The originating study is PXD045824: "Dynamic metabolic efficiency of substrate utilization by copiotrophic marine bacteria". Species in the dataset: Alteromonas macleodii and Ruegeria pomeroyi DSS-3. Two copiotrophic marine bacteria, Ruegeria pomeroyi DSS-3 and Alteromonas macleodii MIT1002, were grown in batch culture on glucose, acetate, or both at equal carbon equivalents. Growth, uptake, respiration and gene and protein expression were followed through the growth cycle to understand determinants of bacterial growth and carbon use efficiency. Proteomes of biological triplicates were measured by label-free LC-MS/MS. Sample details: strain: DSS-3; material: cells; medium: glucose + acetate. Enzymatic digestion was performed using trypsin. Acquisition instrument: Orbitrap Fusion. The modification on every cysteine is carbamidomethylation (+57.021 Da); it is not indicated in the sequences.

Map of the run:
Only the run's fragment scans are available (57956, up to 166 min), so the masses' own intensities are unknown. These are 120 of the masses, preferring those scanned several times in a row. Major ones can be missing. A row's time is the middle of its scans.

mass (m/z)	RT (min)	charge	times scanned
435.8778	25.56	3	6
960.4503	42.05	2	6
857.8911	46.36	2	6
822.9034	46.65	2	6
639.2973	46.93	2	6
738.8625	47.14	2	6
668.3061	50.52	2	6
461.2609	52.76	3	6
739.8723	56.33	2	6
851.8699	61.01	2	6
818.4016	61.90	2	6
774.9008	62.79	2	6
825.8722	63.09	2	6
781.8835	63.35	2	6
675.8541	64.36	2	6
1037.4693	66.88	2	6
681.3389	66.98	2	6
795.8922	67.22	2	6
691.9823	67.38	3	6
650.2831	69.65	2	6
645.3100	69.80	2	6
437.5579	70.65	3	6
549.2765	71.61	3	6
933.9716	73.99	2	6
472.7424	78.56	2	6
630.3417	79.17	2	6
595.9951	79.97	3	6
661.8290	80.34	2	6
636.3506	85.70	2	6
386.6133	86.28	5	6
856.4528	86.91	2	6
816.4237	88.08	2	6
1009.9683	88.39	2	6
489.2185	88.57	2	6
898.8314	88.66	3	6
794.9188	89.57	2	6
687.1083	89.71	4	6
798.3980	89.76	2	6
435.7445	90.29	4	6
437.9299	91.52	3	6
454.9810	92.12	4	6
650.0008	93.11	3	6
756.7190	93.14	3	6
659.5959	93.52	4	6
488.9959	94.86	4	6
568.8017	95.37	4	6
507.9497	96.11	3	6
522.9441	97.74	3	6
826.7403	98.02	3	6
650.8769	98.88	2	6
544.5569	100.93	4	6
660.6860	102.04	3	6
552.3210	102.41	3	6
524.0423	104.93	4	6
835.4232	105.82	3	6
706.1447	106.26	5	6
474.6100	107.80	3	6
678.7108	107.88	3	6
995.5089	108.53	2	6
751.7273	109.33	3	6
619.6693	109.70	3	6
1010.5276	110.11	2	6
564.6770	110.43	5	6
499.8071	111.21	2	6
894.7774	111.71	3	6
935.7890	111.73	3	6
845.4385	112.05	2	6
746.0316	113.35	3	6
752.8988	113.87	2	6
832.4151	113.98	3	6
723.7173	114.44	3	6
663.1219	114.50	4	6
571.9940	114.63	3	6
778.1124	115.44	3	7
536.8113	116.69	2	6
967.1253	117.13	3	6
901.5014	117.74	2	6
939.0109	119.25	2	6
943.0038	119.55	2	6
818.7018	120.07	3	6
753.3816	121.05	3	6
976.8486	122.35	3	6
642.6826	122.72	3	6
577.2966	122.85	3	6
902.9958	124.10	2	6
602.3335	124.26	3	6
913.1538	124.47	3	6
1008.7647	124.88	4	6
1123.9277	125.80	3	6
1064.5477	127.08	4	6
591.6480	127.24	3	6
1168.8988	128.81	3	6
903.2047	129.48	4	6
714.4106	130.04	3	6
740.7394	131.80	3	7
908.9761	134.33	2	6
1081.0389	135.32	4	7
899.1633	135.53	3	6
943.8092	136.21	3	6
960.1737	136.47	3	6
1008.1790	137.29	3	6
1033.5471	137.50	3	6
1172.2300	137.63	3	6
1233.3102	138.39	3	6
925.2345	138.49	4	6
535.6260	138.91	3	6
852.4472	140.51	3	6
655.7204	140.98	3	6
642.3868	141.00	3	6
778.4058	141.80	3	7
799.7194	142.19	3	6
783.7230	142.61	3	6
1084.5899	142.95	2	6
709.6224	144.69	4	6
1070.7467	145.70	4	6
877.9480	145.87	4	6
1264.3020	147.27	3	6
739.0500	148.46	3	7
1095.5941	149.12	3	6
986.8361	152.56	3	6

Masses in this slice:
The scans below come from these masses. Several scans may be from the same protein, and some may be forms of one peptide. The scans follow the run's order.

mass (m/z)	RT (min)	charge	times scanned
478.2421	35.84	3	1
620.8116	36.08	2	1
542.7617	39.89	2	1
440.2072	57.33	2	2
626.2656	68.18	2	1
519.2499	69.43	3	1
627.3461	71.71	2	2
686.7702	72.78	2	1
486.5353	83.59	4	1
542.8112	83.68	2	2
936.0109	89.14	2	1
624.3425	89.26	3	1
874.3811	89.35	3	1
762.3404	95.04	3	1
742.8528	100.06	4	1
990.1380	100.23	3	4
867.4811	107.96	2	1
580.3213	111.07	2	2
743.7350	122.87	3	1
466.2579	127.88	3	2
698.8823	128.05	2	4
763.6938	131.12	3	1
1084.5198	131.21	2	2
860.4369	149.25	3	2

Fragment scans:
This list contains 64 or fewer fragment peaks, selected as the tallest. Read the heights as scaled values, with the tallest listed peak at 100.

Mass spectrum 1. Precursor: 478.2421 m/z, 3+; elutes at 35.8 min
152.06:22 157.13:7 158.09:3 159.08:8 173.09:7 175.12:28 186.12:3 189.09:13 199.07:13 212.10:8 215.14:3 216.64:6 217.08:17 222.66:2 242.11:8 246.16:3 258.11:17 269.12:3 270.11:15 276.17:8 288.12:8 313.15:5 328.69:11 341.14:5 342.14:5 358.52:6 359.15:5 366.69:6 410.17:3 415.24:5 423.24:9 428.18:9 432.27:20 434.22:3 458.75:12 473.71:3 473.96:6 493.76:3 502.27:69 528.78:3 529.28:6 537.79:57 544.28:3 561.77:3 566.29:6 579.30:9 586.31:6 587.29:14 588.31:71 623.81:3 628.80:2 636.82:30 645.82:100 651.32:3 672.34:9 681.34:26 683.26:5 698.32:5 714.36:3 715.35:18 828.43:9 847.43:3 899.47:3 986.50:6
Candidate: AADTASAIQGDRTR
Conf.: very strong
Could also be: none close
Fragment ions: 645.82: y12++; 588.31: y11++; 502.27: y9++; 537.79: y10++; 636.82: y12-H2O++; 175.12: y1; 681.34: y13++; 432.27: y3; 715.35: y6-NH3; 258.11: b3; 217.08: int DT; 270.11: int ADT-H2O; 587.29: y5-NH3; 199.07: int DT-H2O; 189.09: int DT-CO; 458.75: y8++; 828.43: y7-NH3; 423.24: y7++; 672.34: y13-H2O++; 579.30: y11-H2O++; 159.08: int AS; 288.12: int ADT; 276.17: y2; 173.09: int TA; 216.64: y3++; 986.50: y9-NH3; 366.69: y6++; 586.31: y5-H2O; 529.28: y4-H2O; 359.15: b4; 415.24: y3-NH3; 341.14: b4-H2O; 158.09: y1-NH3; 528.78: y10-H2O++; 899.47: y8-NH3; 493.76: y9-NH3++; 714.36: y6-H2O

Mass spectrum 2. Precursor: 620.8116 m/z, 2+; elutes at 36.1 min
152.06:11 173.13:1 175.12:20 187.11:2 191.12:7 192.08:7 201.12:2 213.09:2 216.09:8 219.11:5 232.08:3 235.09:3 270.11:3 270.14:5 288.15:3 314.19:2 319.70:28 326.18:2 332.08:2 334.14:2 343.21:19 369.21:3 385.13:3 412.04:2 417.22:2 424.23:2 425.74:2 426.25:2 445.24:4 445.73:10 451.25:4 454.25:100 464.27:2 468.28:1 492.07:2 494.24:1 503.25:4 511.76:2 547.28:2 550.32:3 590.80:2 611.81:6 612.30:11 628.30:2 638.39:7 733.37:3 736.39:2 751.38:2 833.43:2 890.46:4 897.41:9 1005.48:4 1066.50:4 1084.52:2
Candidate: FADGPDAVHRR
Conf.: very strong
Could also be: none close
Fragment ions: 454.25: y8++; 319.70: y5++; 175.12: y1; 612.30: precursor-NH3++; 445.73: y8-NH3++; 638.39: y5; 191.12: a2; 611.81: precursor-H2O++; 219.11: b2; 451.25: y3-NH3; 445.24: y8-H2O++; 1066.50: b10; 890.46: y8-NH3; 503.25: y9-NH3++; 1005.48: y9-NH3; 385.13: int DGPD; 550.32: y4-NH3; 547.28: y10++; 213.09: int PD; 334.14: b3; 736.39: y6-NH3; 511.76: y9++; 833.43: y7-NH3; 425.74: y7++; 464.27: int AVHR; 314.19: y2-NH3; 417.22: y7-NH3++; 468.28: y3

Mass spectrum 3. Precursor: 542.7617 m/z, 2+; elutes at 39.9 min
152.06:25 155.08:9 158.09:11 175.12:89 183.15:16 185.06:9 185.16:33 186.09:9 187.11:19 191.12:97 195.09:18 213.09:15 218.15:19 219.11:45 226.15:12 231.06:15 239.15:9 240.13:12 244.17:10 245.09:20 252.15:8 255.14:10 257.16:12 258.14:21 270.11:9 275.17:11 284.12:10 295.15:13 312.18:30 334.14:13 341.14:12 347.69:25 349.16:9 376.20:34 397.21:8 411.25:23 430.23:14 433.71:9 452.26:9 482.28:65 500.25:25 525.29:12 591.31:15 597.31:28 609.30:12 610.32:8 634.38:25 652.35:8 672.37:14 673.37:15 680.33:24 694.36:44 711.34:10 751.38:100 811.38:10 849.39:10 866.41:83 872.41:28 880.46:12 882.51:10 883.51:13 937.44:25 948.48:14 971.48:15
Relative to scan 2, this peptide measures about 156.10 Da lighter. Recurring here: that scan's b2, b3 and y1. Shifted by that mass, divided by the ion's charge: that scan's y3 to 312.18 (y2 here), y5 to 482.28 (y4 here), y7++ to 347.69 (y6++ here), y8++ to 376.20 (y7++ here), y9++ to 433.71 (y8++ here).
Candidate: FADGPDAVHR
Conf.: very strong
Could also be: none close
Fragment ions: 751.38: y7; 191.12: a2; 175.12: y1; 866.41: y8; 482.28: y4; 219.11: b2; 694.36: y6; 376.20: y7++; 312.18: y2; 597.31: y5; 347.69: y6++; 937.44: y9; 411.25: y3; 213.09: int PD; 334.14: b3; 295.15: y2-NH3; 341.14: int ADGP; 158.09: y1-NH3; 284.12: int PDA; 849.39: y8-NH3; 155.08: int GP; 270.11: int DGP; 433.71: y8++

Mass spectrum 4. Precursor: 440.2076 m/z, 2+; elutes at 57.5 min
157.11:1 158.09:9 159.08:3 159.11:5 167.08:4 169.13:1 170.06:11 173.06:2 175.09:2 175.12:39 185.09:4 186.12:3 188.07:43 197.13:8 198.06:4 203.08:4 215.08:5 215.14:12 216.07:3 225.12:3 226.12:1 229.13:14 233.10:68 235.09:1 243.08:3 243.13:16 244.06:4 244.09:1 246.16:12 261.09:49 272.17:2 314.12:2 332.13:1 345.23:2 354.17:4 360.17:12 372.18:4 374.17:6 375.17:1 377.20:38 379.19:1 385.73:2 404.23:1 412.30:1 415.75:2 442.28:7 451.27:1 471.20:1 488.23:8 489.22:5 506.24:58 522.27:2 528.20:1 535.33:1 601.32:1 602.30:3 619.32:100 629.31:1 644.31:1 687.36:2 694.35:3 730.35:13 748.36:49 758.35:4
Candidate: MEIEMAR
Conf.: very strong
Could also be: none close
Fragment ions: 619.32: y5; 233.10: a2; 506.24: y4; 748.36: y6; 261.09: b2; 175.12: y1; 377.20: y3; 243.13: int EI; 229.13: y2-NH3; 730.35: y6-H2O; 215.14: int EI-CO; 246.16: y2; 360.17: y3-NH3; 158.09: y1-NH3; 488.23: y4-H2O; 374.17: b3; 489.22: y4-NH3; 354.17: int EIE-H2O; 372.18: int EIE; 203.08: int MA; 602.30: y5-NH3; 225.12: int EI-H2O; 243.08: b2-H2O; 175.09: int MA-CO; 314.12: int EMA-H2O; 157.11: y1-H2O; 332.13: int EMA; 601.32: y5-H2O

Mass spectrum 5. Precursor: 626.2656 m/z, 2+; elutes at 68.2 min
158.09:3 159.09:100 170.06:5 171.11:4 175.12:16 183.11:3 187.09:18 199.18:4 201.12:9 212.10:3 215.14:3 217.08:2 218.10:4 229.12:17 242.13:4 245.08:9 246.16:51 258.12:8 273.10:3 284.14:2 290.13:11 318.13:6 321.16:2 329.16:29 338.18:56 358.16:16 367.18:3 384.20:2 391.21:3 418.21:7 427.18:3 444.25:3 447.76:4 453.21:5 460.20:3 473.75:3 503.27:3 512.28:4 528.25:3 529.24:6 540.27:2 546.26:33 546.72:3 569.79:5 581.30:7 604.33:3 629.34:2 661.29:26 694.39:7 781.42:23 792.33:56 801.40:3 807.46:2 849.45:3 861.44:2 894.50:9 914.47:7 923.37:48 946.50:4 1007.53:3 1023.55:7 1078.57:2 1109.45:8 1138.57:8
Candidate: AAWMMDQGDAR
Conf.: very strong
Could also be: none close
Fragment ions: 159.09: immonium W; 792.33: y7; 246.16: y2; 923.37: y8; 546.26: y5; 329.16: b3; 661.29: y6; 175.12: y1; 290.13: int WM-CO; 258.12: int AW; 1109.45: y9; 418.21: y4; 529.24: y5-NH3; 318.13: int WM; 158.09: y1-NH3; 460.20: b4; 546.72: y9-NH3++; 528.25: y5-H2O
Probable co-eluting peptide: IDELSLKDYR (2+, m/z 626.33): 229.12: b2; 338.18: y2; 358.16: b3; 453.21: y3; 581.30: y4; 694.39: y5; 781.42: y6; 894.50: y7; 1023.55: y8; 1138.57: y9

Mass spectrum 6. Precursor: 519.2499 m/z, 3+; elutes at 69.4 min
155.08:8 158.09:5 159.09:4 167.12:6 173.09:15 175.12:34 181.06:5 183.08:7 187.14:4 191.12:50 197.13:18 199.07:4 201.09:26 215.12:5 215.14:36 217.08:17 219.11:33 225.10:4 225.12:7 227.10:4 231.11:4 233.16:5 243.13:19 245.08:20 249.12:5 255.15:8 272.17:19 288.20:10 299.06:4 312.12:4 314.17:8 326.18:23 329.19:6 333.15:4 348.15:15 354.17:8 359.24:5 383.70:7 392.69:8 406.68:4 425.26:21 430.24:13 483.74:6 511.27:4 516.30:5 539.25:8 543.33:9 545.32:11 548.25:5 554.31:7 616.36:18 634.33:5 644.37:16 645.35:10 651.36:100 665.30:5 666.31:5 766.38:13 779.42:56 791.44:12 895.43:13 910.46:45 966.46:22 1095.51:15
Candidate: FAEIEAEDPEHIR
Conf.: very strong
Could also be: none close
Fragment ions: 651.36: y5; 191.12: a2; 215.14: int EI-CO; 175.12: y1; 219.11: b2; 201.09: int AE; 326.18: y5++; 966.46: y8; 425.26: y3; 245.08: int ED; 243.13: int EI; 217.08: int ED-CO; 348.15: b3; 1095.51: y9; 173.09: int AE-CO; 766.38: y6; 895.43: y7; 288.20: y2; 539.25: y9-H2O++; 314.17: int AEI; 554.31: y4; 183.08: int AE-H2O; 383.70: y6++; 225.12: int EI-H2O; 483.74: y8++; 158.09: y1-NH3; 634.33: y5-NH3; 548.25: y9++; 227.10: int PE

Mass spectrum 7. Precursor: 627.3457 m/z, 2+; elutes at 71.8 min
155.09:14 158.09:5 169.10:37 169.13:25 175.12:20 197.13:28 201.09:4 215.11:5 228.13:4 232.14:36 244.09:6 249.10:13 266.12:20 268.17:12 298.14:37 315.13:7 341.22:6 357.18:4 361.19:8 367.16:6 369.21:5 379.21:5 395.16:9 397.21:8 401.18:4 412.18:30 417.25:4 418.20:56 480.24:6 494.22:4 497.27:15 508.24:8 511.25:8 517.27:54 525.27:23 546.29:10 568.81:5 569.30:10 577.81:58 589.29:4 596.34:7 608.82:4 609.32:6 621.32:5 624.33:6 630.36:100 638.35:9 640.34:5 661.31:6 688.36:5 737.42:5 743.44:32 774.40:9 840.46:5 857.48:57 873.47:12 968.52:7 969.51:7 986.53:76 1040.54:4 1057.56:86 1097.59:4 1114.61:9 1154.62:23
Candidate: VPAENILVGEGR
Conf.: very strong
Could also be: none close
Fragment ions: 630.36: y6; 1057.56: y10; 986.53: y9; 577.81: y11++; 857.48: y8; 418.20: y4; 517.27: y5; 169.10: int PA; 298.14: int PAE; 232.14: y2; 743.44: y7; 412.18: int PAEN; 197.13: b2; 169.13: a2; 1154.62: y11; 525.27: int PAENI; 175.12: y1; 268.17: b3; 569.30: y11-NH3++; 638.35: int PAENIL; 397.21: b4; 511.25: b5; 969.51: y9-NH3; 596.34: a6; 315.13: int AEN; 968.52: y9-H2O; 244.09: int EN; 341.22: int NIL; 624.33: b6; 158.09: y1-NH3; 568.81: y11-H2O++; 369.21: a4; 737.42: b7; 840.46: y8-NH3; 215.11: y2-NH3; 401.18: y4-NH3; 494.22: b5-NH3; 228.13: int NI; 1040.54: y10-NH3; 201.09: int AE; 357.18: int ENI
Probable co-eluting peptide: HQLVIDELER (2+, m/z 626.34): 266.12: b2; 379.21: b3; 417.25: y3; 546.29: y4; 661.31: y5; 774.40: y6; 873.47: y7; 1114.61: y9

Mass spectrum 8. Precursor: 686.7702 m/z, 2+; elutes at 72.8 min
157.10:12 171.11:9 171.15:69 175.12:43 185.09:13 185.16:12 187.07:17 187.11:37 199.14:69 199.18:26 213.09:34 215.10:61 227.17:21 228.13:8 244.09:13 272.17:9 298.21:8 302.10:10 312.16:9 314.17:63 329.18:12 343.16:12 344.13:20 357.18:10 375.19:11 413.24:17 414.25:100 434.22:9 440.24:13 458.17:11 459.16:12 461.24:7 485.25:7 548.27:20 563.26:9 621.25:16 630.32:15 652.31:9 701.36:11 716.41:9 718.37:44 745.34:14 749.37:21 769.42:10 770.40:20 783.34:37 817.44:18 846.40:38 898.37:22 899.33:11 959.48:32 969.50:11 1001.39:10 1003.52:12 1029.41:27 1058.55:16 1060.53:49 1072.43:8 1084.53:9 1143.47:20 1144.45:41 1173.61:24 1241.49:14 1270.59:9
Candidate: MPDMDGYEVCR
Conf.: very strong
Could also be: none close
Fragment ions: 175.12: y1; 1144.45: y9; 783.34: y6; 1029.41: y8; 898.37: y7; 344.13: b3; 621.25: y10++; 1241.49: y10; 434.22: y3; 563.26: y4
Probable co-eluting peptide: VVIGGEVGLSDQAK (2+, m/z 686.38): 199.14: b2; 461.24: y4; 548.27: y5; 718.37: y7; 817.44: y8; 1060.53: y11; 1173.61: y12

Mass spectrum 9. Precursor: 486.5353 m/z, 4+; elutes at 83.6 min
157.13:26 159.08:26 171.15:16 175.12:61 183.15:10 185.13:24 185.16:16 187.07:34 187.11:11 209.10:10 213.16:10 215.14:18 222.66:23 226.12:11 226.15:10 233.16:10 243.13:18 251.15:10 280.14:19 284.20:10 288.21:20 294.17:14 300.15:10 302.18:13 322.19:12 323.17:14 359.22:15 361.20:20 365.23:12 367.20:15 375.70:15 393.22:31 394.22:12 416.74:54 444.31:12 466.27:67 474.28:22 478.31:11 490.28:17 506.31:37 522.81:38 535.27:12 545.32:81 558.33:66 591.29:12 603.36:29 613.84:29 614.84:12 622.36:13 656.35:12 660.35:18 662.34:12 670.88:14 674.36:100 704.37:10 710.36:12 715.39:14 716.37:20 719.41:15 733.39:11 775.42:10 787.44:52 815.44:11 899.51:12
Candidate: LAAHLPPQALVVSSDLRR
Conf.: very strong
Could also be: none close
Fragment ions: 466.27: y8++; 558.33: y10++; 175.12: y1; 416.74: y7++; 522.81: y9++; 506.31: b5; 393.22: b4; 613.84: y11-NH3++; 603.36: b6; 157.13: a2; 185.13: b2; 222.66: y3++; 716.37: y6-NH3; 280.14: int AAH; 185.16: int LV-CO; 367.20: y6++; 719.41: y13++; 670.88: y12++; 715.39: y6-H2O; 323.17: int PPQ; 302.18: b6++; 622.36: y11++; 365.23: a4; 322.19: int AHL; 444.31: y3; 899.51: b9; 187.11: int VS; 478.31: a5; 815.44: y7-NH3; 226.12: int PQ; 733.39: y6; 251.15: int HL; 209.10: int AH; 284.20: int ALV; 213.16: int LV

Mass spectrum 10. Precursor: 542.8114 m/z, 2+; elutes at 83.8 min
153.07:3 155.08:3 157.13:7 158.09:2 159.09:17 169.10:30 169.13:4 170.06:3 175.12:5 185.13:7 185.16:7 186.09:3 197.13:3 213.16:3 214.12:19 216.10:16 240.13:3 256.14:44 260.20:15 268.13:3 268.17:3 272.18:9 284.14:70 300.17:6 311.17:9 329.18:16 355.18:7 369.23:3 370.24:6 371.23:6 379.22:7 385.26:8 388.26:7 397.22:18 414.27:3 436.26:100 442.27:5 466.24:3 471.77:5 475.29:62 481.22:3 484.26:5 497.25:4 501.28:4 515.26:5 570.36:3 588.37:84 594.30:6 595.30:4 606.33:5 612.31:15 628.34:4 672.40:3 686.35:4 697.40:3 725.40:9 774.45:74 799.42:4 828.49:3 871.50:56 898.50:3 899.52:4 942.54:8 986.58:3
Candidate: AAAPWISQIK
Conf.: very strong
Could also be: none close
Fragment ions: 436.26: y7++; 588.37: y5; 774.45: y6; 284.14: int PW; 475.29: y4; 871.50: y7; 256.14: int PW-CO; 169.10: int AP; 214.12: b3; 397.22: int PWI; 159.09: immonium W; 329.18: int ISQ; 216.10: int SQ; 260.20: y2; 612.31: int PWISQ; 725.40: int PWISQI; 272.18: int WI-CO; 311.17: b4; 942.54: y8; 355.18: int APW; 388.26: y3; 379.22: y6-NH3++; 300.17: int WI; 371.23: y3-NH3; 370.24: y3-H2O; 515.26: int WISQ; 471.77: y8++; 484.26: int PWIS; 442.27: int ISQI; 497.25: b5; 240.13: int AAP; 570.36: y5-H2O

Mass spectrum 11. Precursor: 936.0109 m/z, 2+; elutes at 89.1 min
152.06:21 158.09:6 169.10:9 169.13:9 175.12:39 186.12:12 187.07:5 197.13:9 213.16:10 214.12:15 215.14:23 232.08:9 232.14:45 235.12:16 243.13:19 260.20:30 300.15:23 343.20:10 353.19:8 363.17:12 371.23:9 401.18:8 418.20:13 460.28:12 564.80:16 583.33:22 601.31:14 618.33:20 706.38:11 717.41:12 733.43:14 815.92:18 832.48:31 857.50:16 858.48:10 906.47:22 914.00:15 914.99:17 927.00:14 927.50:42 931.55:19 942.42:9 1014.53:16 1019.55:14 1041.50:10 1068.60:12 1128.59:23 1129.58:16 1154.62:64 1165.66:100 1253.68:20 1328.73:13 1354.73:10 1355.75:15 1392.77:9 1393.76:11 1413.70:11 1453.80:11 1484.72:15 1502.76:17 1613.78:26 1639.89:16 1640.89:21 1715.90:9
Relative to scan 7, this peptide measures about 617.33 Da heavier. The peaks in common include scan 7's y1, y2, y4 and y11. Moved by the same mass: that scan's b4 to 1014.53 (b9 here), b5 to 1128.59 (b10 here), b7 to 1354.73 (b12 here).
Candidate: FTNVRVPAENILVGEGR
Conf.: very strong
Could also be: none close
Fragment ions: 1154.62: y11; 232.14: y2; 927.50: precursor-NH3++; 175.12: y1; 1128.59: b10; 1640.89: b15 M+1; 618.33: b5; 1253.68: y12; 564.80: b10++; 1014.53: b9; 1639.89: b15; 927.00: precursor-H2O++; 601.31: b5-NH3; 418.20: y4; 717.41: b6; 363.17: b3; 1393.76: y13-NH3 M+1; 1453.80: b13; 1354.73: b12; 1392.77: y13-NH3; 401.18: y4-NH3; 158.09: y1-NH3
Probable co-eluting peptide: LEGASSYPHVTSALAELK (2+, m/z 936.99): 243.13: b2; 260.20: y2; 300.15: b3; 460.28: y4; 832.48: y8; 1041.50: b10; 1068.60: y10; 1165.66: y11; 1328.73: y12; 1413.70: b14; 1613.78: b16

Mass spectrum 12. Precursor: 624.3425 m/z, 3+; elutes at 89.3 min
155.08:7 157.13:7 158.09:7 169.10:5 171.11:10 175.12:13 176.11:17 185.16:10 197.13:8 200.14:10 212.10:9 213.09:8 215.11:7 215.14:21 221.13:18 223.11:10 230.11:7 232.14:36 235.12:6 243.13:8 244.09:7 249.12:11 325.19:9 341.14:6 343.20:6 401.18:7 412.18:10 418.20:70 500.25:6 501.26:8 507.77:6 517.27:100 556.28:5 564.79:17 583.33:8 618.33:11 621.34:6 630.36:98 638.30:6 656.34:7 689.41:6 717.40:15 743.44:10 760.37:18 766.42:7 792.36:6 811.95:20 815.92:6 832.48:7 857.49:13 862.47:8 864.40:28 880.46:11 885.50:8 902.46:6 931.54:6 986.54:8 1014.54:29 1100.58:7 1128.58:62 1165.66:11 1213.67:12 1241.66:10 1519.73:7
The same neutral mass as scan 11, in a different charge state and at about the same time. Shared peaks include scan 11's b5, b6, b9, b10, b10++, y1, y2 and y4.
Candidate: FTNVRVPAENILVGEGR
Conf.: very strong
Could also be: none close
Fragment ions: 517.27: y5; 630.36: y6; 418.20: y4; 1128.58: b10; 232.14: y2; 1014.54: b9; 811.95: y15++; 221.13: a2; 564.79: b10++; 717.40: b6; 857.49: y8; 175.12: y1; 1213.67: a11; 618.33: b5; 249.12: b2; 743.44: y7; 1241.66: b11; 885.50: b8; 862.47: y16++; 986.54: a9; 197.13: int VP; 401.18: y4-NH3; 215.11: y2-NH3; 1100.58: a10; 244.09: int EN; 158.09: y1-NH3; 621.34: b11++; 500.25: y5-NH3; 507.77: b9++; 689.41: a6; 556.28: b10-NH3++; 169.10: int PA
Probable co-eluting peptide: LTQLSPDQASYIGVKPEGPFKPEHYRY (5+, m/z 624.92): 215.14: b2; 343.20: b3; 638.30: y4; 864.40: y6; 1519.73: y12

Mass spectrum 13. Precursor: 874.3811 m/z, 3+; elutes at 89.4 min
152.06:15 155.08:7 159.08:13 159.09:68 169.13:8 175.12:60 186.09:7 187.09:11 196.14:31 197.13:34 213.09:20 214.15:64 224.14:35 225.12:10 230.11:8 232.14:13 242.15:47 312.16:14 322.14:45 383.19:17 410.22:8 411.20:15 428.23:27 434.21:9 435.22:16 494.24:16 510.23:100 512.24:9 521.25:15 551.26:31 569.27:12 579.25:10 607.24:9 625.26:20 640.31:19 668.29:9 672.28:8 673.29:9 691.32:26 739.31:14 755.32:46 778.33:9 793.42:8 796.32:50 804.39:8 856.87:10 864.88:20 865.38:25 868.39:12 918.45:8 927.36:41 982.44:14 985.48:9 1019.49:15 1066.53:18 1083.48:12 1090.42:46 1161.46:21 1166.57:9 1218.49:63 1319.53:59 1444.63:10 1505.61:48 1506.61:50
Candidate: SAYLMTEPDVASSDATNISM[Oxidation]SCVR
Conf.: strong
Could also be: none close
Fragment ions: 175.12: y1; 755.32: y6; 322.14: b3; 691.32: y6-CH4SO; 865.38: y16++ M+1; 864.88: y16++; 435.22: b4; 1019.49: y9-CH4SO; 521.25: y4; 982.44: y8; 159.08: b2; 1083.48: y9; 868.39: y7; 668.29: y5; 434.21: y3; 918.45: y8-CH4SO

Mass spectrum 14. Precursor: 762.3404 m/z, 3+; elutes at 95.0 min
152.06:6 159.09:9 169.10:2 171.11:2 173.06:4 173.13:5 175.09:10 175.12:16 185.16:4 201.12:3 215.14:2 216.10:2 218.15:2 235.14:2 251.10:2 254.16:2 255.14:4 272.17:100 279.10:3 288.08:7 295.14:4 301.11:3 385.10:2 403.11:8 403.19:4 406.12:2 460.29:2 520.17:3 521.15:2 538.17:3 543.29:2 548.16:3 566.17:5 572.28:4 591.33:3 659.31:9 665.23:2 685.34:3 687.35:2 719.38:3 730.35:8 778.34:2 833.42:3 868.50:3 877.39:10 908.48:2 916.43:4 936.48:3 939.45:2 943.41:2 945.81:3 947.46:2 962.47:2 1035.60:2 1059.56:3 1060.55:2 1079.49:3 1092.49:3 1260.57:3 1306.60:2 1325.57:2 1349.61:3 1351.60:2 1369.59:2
Candidate: DGDDYVLNGEKYWASGAGDPR
Conf.: very strong
Could also be: none close
Fragment ions: 272.17: y2; 175.12: y1; 659.31: y7; 159.09: immonium W; 403.11: b4; 730.35: y8; 288.08: b3; 566.17: b5; 255.14: y2-NH3; 916.43: y9; 173.06: b2; 572.28: y6; 279.10: int DY; 538.17: a5; 548.16: b5-H2O; 301.11: int NGE; 1079.49: y10; 251.10: int DY-CO; 1369.59: b12; 385.10: b4-H2O; 254.16: y2-H2O; 216.10: int ASG

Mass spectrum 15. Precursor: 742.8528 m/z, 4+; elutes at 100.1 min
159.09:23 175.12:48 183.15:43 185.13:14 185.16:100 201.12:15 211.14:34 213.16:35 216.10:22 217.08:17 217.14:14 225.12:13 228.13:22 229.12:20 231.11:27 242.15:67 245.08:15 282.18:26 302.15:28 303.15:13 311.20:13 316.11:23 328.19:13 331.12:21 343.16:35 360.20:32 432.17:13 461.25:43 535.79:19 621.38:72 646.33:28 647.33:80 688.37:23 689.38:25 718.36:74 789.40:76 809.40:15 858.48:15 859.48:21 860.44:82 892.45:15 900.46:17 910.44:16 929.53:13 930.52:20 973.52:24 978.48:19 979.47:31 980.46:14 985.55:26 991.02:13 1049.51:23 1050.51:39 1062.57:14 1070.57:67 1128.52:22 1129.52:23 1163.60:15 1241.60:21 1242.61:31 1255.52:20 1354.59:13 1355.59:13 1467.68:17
Candidate: VIDEAMQMHGGQGISQDTPLAAAWTGQR
Conf.: very strong
Could also be: none close
Fragment ions: 185.16: a2; 860.44: y8; 647.33: y5; 789.40: y7; 718.36: y6; 1070.57: y10; 175.12: y1; 461.25: y4; 183.15: int PL-CO; 213.16: b2; 211.14: int PL; 360.20: y3; 282.18: int PLA; 973.52: y9; 159.09: immonium W; 316.11: int DEA; 216.10: int SQ; 331.12: int SQD; 229.12: int ID; 535.79: y10++; 217.08: int DT; 900.46: y17++; 1467.68: b14; 245.08: int DE; 201.12: int IS; 185.13: int LA; 328.19: b3; 432.17: int SQDT; 1355.59: b13 M+1; 1354.59: b13

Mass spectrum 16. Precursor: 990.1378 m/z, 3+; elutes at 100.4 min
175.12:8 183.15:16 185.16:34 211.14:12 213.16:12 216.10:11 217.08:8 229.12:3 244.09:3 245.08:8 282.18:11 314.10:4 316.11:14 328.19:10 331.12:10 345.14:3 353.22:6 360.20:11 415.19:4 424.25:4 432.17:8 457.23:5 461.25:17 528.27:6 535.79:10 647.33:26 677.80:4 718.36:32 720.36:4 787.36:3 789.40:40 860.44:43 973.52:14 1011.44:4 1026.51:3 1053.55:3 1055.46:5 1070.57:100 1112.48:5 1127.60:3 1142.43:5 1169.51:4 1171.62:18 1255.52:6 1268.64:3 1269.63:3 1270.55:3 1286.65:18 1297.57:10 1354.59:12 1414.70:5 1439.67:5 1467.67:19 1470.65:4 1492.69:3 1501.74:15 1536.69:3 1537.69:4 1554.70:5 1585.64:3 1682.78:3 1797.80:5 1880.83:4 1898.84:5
Same neutral mass as scan 15, in a different charge state and at about the same time. Recurring here: scan 15's y4, y5, y6, y7, y8, y9, y10 and y10++.
Candidate: VIDEAMQMHGGQGISQDTPLAAAWTGQR
Conf.: very strong
Could also be: none close
Fragment ions: 1070.57: y10; 860.44: y8; 789.40: y7; 185.16: a2; 718.36: y6; 647.33: y5; 1467.67: b14; 1171.62: y11; 1286.65: y12; 461.25: y4; 183.15: int PL-CO; 1501.74: y14; 316.11: int DEA; 973.52: y9; 211.14: int PL; 213.16: b2; 1354.59: b13; 282.18: int PLA; 360.20: y3; 216.10: int SQ; 535.79: y10++; 328.19: b3; 331.12: int SQD; 1297.57: b12; 175.12: y1; 217.08: int DT; 432.17: int SQDT; 245.08: int DE; 353.22: int PLAA; 528.27: b5; 1055.46: b9; 1898.84: b18; 1554.70: b15; 1439.67: a14; 1414.70: y13; 1112.48: b10; 1797.80: b17; 457.23: b4; 1169.51: b11; 1537.69: b15-H2O M+1; 677.80: b13++; 424.25: int PLAAA; 1880.83: b18-H2O; 244.09: int QD; 1536.69: b15-H2O; 787.36: b7; 1053.55: y10-NH3; 1269.63: y12-NH3; 345.14: int QDT; 229.12: int ID; 1268.64: y12-H2O; 1682.78: b16

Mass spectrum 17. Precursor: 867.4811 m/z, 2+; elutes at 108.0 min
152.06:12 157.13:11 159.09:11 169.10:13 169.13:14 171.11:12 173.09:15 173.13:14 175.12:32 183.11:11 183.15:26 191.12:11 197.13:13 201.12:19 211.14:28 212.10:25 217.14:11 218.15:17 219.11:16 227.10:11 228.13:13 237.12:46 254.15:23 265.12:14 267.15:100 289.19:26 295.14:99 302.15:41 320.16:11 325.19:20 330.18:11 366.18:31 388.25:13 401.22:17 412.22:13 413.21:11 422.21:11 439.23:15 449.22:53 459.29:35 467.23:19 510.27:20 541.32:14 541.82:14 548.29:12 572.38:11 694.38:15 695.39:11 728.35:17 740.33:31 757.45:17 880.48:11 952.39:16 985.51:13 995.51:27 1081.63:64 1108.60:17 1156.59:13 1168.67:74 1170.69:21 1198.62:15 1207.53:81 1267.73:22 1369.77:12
Candidate: FFATVSPNLNAIAVAAK
Conf.: very strong
Could also be: none close
Fragment ions: 267.15: a2; 295.14: b2; 1168.67: y12; 1081.63: y11; 449.22: b4-H2O; 302.15: int FAT-H2O; 459.29: y5; 366.18: b3; 289.19: y3; 212.10: int PN; 1267.73: y13; 510.27: int PNLNA; 325.19: int PNL; 467.23: b4; 201.12: y2-NH3; 218.15: y2; 757.45: y8; 219.11: int FA; 439.23: a4; 173.09: int AT; 541.82: y11++ M+1; 541.32: y11++; 228.13: int NL; 388.25: y4; 548.29: b5-H2O; 171.11: int AV; 572.38: y6; 191.12: int FA-CO; 320.16: int FAT; 413.21: int NLNA
Probable co-eluting peptide: GAGLDKGEPVALPLVQSSMYHLPGTPDGSNSYGR (4+, m/z 868.43): 175.12: y1; 728.35: b8; 740.33: y7; 995.51: b11; 1108.60: b12; 1207.53: y12

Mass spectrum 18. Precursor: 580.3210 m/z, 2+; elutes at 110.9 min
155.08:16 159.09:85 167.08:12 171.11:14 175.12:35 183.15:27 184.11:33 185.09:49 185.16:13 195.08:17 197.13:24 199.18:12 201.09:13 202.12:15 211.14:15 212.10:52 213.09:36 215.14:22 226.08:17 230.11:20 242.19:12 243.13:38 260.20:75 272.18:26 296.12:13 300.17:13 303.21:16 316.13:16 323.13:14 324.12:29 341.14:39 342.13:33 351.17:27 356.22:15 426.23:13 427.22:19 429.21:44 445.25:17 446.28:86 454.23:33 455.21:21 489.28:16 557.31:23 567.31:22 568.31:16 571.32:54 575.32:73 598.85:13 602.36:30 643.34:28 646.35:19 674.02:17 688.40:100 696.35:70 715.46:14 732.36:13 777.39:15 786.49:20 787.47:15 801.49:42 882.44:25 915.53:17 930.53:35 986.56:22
Candidate: QTEILEWLK
Conf.: very strong
Could also be: none close
Fragment ions: 688.40: y5; 446.28: y3; 159.09: immonium W; 260.20: y2; 575.32: y4; 696.35: b6-H2O; 571.32: precursor-H2O++; 212.10: b2-H2O; 429.21: int LEW; 801.49: y6; 341.14: b3-H2O; 243.13: int EI; 213.09: b2-NH3; 930.53: y7; 342.13: b3-NH3; 454.23: b4-H2O; 882.44: b7-H2O; 557.31: y4-H2O; 567.31: b5-H2O; 215.14: int EI-CO; 455.21: b4-NH3; 230.11: b2; 316.13: int EW; 202.12: a2; 356.22: int EIL; 242.19: y2-H2O

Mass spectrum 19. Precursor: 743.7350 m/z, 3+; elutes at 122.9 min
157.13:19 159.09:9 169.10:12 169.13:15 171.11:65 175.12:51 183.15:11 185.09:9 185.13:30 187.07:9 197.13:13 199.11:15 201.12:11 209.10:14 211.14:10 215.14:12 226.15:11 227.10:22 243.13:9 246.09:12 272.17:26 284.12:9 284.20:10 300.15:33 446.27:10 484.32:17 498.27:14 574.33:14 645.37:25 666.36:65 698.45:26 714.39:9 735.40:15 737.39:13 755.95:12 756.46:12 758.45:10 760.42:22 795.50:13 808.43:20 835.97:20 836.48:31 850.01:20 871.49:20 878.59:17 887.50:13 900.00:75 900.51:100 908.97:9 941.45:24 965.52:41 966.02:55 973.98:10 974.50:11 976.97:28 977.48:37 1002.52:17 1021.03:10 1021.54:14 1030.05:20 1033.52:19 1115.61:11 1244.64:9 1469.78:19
Candidate: GLEMGACDFITRPIVPAILR
Conf.: strong
Could also be: none close
Fragment ions: 900.51: y16++ M+1; 900.00: y16++; 171.11: b2; 966.02: y17++ M+1; 175.12: y1; 965.52: y17++; 300.15: b3; 836.48: y14++ M+1; 698.45: y12++; 835.97: y14++; 871.49: y15++; 1030.05: y18++; 878.59: y8; 1021.54: y18-NH3++; 755.95: y13++; 1021.03: y18-H2O++

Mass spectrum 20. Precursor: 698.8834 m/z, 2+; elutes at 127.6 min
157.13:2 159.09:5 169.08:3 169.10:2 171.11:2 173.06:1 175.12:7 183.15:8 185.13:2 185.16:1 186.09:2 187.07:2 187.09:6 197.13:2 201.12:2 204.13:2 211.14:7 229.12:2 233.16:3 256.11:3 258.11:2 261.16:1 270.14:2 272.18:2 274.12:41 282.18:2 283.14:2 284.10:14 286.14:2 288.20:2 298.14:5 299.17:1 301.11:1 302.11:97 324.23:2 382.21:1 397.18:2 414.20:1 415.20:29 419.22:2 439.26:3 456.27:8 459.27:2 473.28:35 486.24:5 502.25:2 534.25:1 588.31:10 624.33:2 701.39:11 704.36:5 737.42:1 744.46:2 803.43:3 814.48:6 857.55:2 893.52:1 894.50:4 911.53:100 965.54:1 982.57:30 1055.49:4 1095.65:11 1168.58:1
Candidate: DWLAPLLDGQIR
Conf.: very strong
Could also be: none close
Fragment ions: 911.53: y8; 302.11: b2; 274.12: a2; 473.28: y4; 982.57: y9; 415.20: b3; 284.10: b2-H2O; 701.39: y6; 1095.65: y10; 588.31: y5; 456.27: y8++; 183.15: int PL-CO; 175.12: y1; 211.14: int PL; 814.48: y7; 159.09: immonium W; 486.24: b4; 894.50: y8-NH3; 439.26: int PLLD; 324.23: int PLL; 169.10: int AP; 185.13: int LA; 186.09: int GQ; 229.12: int LD; 157.13: int LA-CO; 286.14: int LDG; 201.12: int LD-CO; 397.18: b3-H2O; 288.20: y2; 414.20: int LDGQ; 301.11: int DGQ; 893.52: y8-H2O; 299.17: int GQI; 965.54: y9-NH3; 173.06: int DG

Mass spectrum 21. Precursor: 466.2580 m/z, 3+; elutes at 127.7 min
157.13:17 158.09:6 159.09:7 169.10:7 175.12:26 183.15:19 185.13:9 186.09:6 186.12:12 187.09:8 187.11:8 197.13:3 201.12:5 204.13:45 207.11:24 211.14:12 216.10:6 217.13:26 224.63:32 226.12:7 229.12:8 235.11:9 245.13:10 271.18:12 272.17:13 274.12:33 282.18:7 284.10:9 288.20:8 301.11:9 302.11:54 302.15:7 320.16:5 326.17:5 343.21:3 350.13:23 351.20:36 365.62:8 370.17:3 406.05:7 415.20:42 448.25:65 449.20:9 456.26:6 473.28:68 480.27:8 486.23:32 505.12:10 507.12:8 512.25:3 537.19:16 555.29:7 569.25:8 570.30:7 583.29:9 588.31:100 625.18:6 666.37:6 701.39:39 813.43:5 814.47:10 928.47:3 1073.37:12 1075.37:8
Same neutral mass as scan 20, at another charge and at about the same time. The peaks in common include that scan's b3, b4, y1, y2, y4, y5, y6 and y7.
Candidate: DWLAPLLDGQIR
Conf.: very strong
Could also be: none close
Fragment ions: 588.31: y5; 473.28: y4; 302.11: b2; 415.20: b3; 701.39: y6; 351.20: y6++; 274.12: a2; 486.23: b4; 175.12: y1; 183.15: int PL-CO; 157.13: int LA-CO; 211.14: int PL; 271.18: y2-NH3; 814.47: y7; 301.11: int DGQ; 185.13: int LA; 583.29: b5; 284.10: b2-H2O; 288.20: y2; 229.12: int LD; 282.18: int LAP; 159.09: immonium W; 570.30: y5-H2O; 555.29: a5; 169.10: int AP; 158.09: y1-NH3; 186.09: int GQ; 201.12: int LD-CO

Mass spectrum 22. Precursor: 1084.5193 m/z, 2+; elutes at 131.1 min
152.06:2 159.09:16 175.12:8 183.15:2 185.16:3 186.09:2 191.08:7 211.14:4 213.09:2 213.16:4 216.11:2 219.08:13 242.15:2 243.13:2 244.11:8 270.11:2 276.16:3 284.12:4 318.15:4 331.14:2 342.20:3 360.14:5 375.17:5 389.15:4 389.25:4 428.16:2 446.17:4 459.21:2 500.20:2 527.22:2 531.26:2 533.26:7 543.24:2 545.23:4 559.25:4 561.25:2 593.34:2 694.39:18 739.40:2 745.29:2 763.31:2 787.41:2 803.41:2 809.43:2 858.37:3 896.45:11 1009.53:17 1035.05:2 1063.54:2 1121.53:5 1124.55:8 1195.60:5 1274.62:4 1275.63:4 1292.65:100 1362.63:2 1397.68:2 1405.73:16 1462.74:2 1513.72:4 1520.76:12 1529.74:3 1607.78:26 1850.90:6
Candidate: SMVGWSDLPADLSDTGFLTR
Conf.: very strong
Could also be: none close
Fragment ions: 1292.65: y12; 1607.78: y15; 694.39: y6; 1009.53: y9; 1405.73: y13; 159.09: immonium W; 219.08: b2; 1520.76: y14; 896.45: y8; 244.11: int GW; 175.12: y1; 1124.55: y10; 191.08: a2; 533.26: a5; 1850.90: y17; 375.17: b4; 1195.60: y11; 446.17: int GWSD; 389.15: int WSD; 389.25: y3; 284.12: int PAD; 318.15: b3; 211.14: int LP; 1275.63: y12-NH3; 1274.62: y12-H2O; 858.37: b8-H2O; 276.16: y2; 763.31: b7; 561.25: b5; 331.14: int GWS; 593.34: y5; 543.24: b5-H2O; 745.29: b7-H2O; 183.15: int LP-CO; 216.11: int GW-CO

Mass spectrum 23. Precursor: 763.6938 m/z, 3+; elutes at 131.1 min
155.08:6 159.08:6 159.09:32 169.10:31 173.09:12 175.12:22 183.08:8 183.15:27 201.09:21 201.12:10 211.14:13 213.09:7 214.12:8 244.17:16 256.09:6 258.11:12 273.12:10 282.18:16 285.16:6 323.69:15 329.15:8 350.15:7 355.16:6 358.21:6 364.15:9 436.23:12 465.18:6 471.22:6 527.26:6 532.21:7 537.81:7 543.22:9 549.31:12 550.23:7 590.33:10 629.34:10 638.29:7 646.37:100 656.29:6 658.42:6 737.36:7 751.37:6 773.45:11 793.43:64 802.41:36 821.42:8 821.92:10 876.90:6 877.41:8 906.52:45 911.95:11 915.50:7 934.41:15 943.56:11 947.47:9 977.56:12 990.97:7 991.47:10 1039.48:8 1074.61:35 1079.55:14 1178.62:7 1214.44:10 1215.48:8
Candidate: no reliable match
Some peaks fit a peptide that may have been co-isolated: EAYWDGGYTGNPALFPLFNR (3+, m/z 763.36): 175.12: y1; 201.09: b2; 364.15: b3; 436.23: y3; 549.31: y4; 550.23: b4; 646.37: y5; 793.43: y6; 906.52: y7; 977.56: y8; 1074.61: y9

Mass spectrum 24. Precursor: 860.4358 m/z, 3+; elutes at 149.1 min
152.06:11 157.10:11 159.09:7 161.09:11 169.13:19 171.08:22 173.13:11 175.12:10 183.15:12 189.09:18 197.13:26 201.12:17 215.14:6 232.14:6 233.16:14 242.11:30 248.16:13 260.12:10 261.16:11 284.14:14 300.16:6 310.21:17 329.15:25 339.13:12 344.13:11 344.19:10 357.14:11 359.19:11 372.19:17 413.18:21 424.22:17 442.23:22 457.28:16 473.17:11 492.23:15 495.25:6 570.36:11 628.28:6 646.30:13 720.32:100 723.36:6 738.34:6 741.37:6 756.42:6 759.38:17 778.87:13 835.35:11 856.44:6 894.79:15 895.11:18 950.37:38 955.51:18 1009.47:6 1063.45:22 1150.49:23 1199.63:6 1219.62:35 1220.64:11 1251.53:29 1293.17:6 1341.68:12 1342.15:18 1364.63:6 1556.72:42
Candidate: STASLADIPVIFLTSLDDPMDETK
Conf.: strong
Could also be: none close
Fragment ions: 720.32: y6; 950.37: y8; 242.11: b3-H2O; 1251.53: y11; 197.13: int PV; 329.15: b4-H2O; 1150.49: y10; 442.23: b5-H2O; 171.08: b2-H2O; 1063.45: y9; 169.13: int PV-CO; 189.09: b2; 955.51: b10; 759.38: b8; 310.21: int IPV; 201.12: int SL; 457.28: int PVIF; 492.23: y4; 233.16: int IF-CO; 646.30: b7; 248.16: y2; 344.13: int DPM; 835.35: y7; 261.16: int IF; 473.17: int PMDE; 359.19: y3-H2O; 173.13: int SL-CO; 161.09: a2; 570.36: int PVIFL; 260.12: b3; 300.16: int LAD; 1364.63: y12; 741.37: b8-H2O; 856.44: b9; 215.14: int LT

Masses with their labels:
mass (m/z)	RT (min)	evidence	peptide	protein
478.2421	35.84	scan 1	AADTASAIQGDRTR	Phosphoglycerate mutase family protein (Q5LWD8)
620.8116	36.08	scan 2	FADGPDAVHRR	Acyl-CoA dehydrogenase family protein (Q5LV23)
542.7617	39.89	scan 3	FADGPDAVHR	Acyl-CoA dehydrogenase family protein (Q5LV23)
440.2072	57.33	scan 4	MEIEMAR	Acyl-CoA dehydrogenase family protein (Q5LV23)
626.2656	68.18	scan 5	AAWMMDQGDAR	Acyl-CoA dehydrogenase family protein (Q5LV23)
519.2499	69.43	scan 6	FAEIEAEDPEHIR	Phosphoglycerate mutase family protein (Q5LWD8)
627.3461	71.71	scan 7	VPAENILVGEGR	Acyl-CoA dehydrogenase family protein (Q5LV23)
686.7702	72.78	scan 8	MPDMDGYEVCR	DNA-binding response regulator, LysR family (Q5LP15)
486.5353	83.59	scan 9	LAAHLPPQALVVSSDLRR	Phosphoglycerate mutase family protein (Q5LWD8)
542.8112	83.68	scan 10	AAAPWISQIK	Acyl-CoA dehydrogenase family protein (Q5LV23)
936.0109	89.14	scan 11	FTNVRVPAENILVGEGR	Acyl-CoA dehydrogenase family protein (Q5LV23)
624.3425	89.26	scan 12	FTNVRVPAENILVGEGR	Acyl-CoA dehydrogenase family protein (Q5LV23)
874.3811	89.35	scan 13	SAYLMTEPDVASSDATNISM[Oxidation]SCVR	Acyl-CoA dehydrogenase family protein (Q5LV23)
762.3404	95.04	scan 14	DGDDYVLNGEKYWASGAGDPR	Acyl-CoA dehydrogenase family protein (Q5LV23)
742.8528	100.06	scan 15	VIDEAMQMHGGQGISQDTPLAAAWTGQR	Acyl-CoA dehydrogenase family protein (Q5LV23)
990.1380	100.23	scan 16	VIDEAMQMHGGQGISQDTPLAAAWTGQR	Acyl-CoA dehydrogenase family protein (Q5LV23)
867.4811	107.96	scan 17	FFATVSPNLNAIAVAAK	DNA-binding response regulator, LysR family (Q5LP15)
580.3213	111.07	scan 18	QTEILEWLK	Acyl-CoA dehydrogenase family protein (Q5LV23)
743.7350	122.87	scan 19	GLEMGACDFITRPIVPAILR	DNA-binding response regulator, LysR family (Q5LP15)
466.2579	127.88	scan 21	DWLAPLLDGQIR	Acyl-CoA dehydrogenase family protein (Q5LV23)
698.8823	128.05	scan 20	DWLAPLLDGQIR	Acyl-CoA dehydrogenase family protein (Q5LV23)
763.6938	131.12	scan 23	unlabelled	-
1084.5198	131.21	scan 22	SMVGWSDLPADLSDTGFLTR	Phosphoglycerate mutase family protein (Q5LWD8)
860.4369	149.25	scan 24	STASLADIPVIFLTSLDDPMDETK	DNA-binding response regulator, LysR family (Q5LP15)

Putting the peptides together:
- Scans 1, 6, 9 and 22: 4 peptides of Phosphoglycerate mutase family protein (SPO0404, Q5LWD8). These scans cover residues 16-67 and 87-99 of its 192 residues.
- Scans 2, 3, 4, 5, 7, 10, 11, 12, 13, 14, 15, 16, 18, 20 and 21: 12 peptides of Acyl-CoA dehydrogenase family protein (SPO0879, Q5LV23). These scans cover residues 49-57, 125-181, 237-253, 313-319, 325-345, 355-382 and 386-396 of its 411 residues.
- Scans 8, 17, 19 and 24: 4 peptides of DNA-binding response regulator, LysR family (SPO3037, Q5LP15). These scans cover residues 72-88, 165-175 and 179-222 of its 269 residues.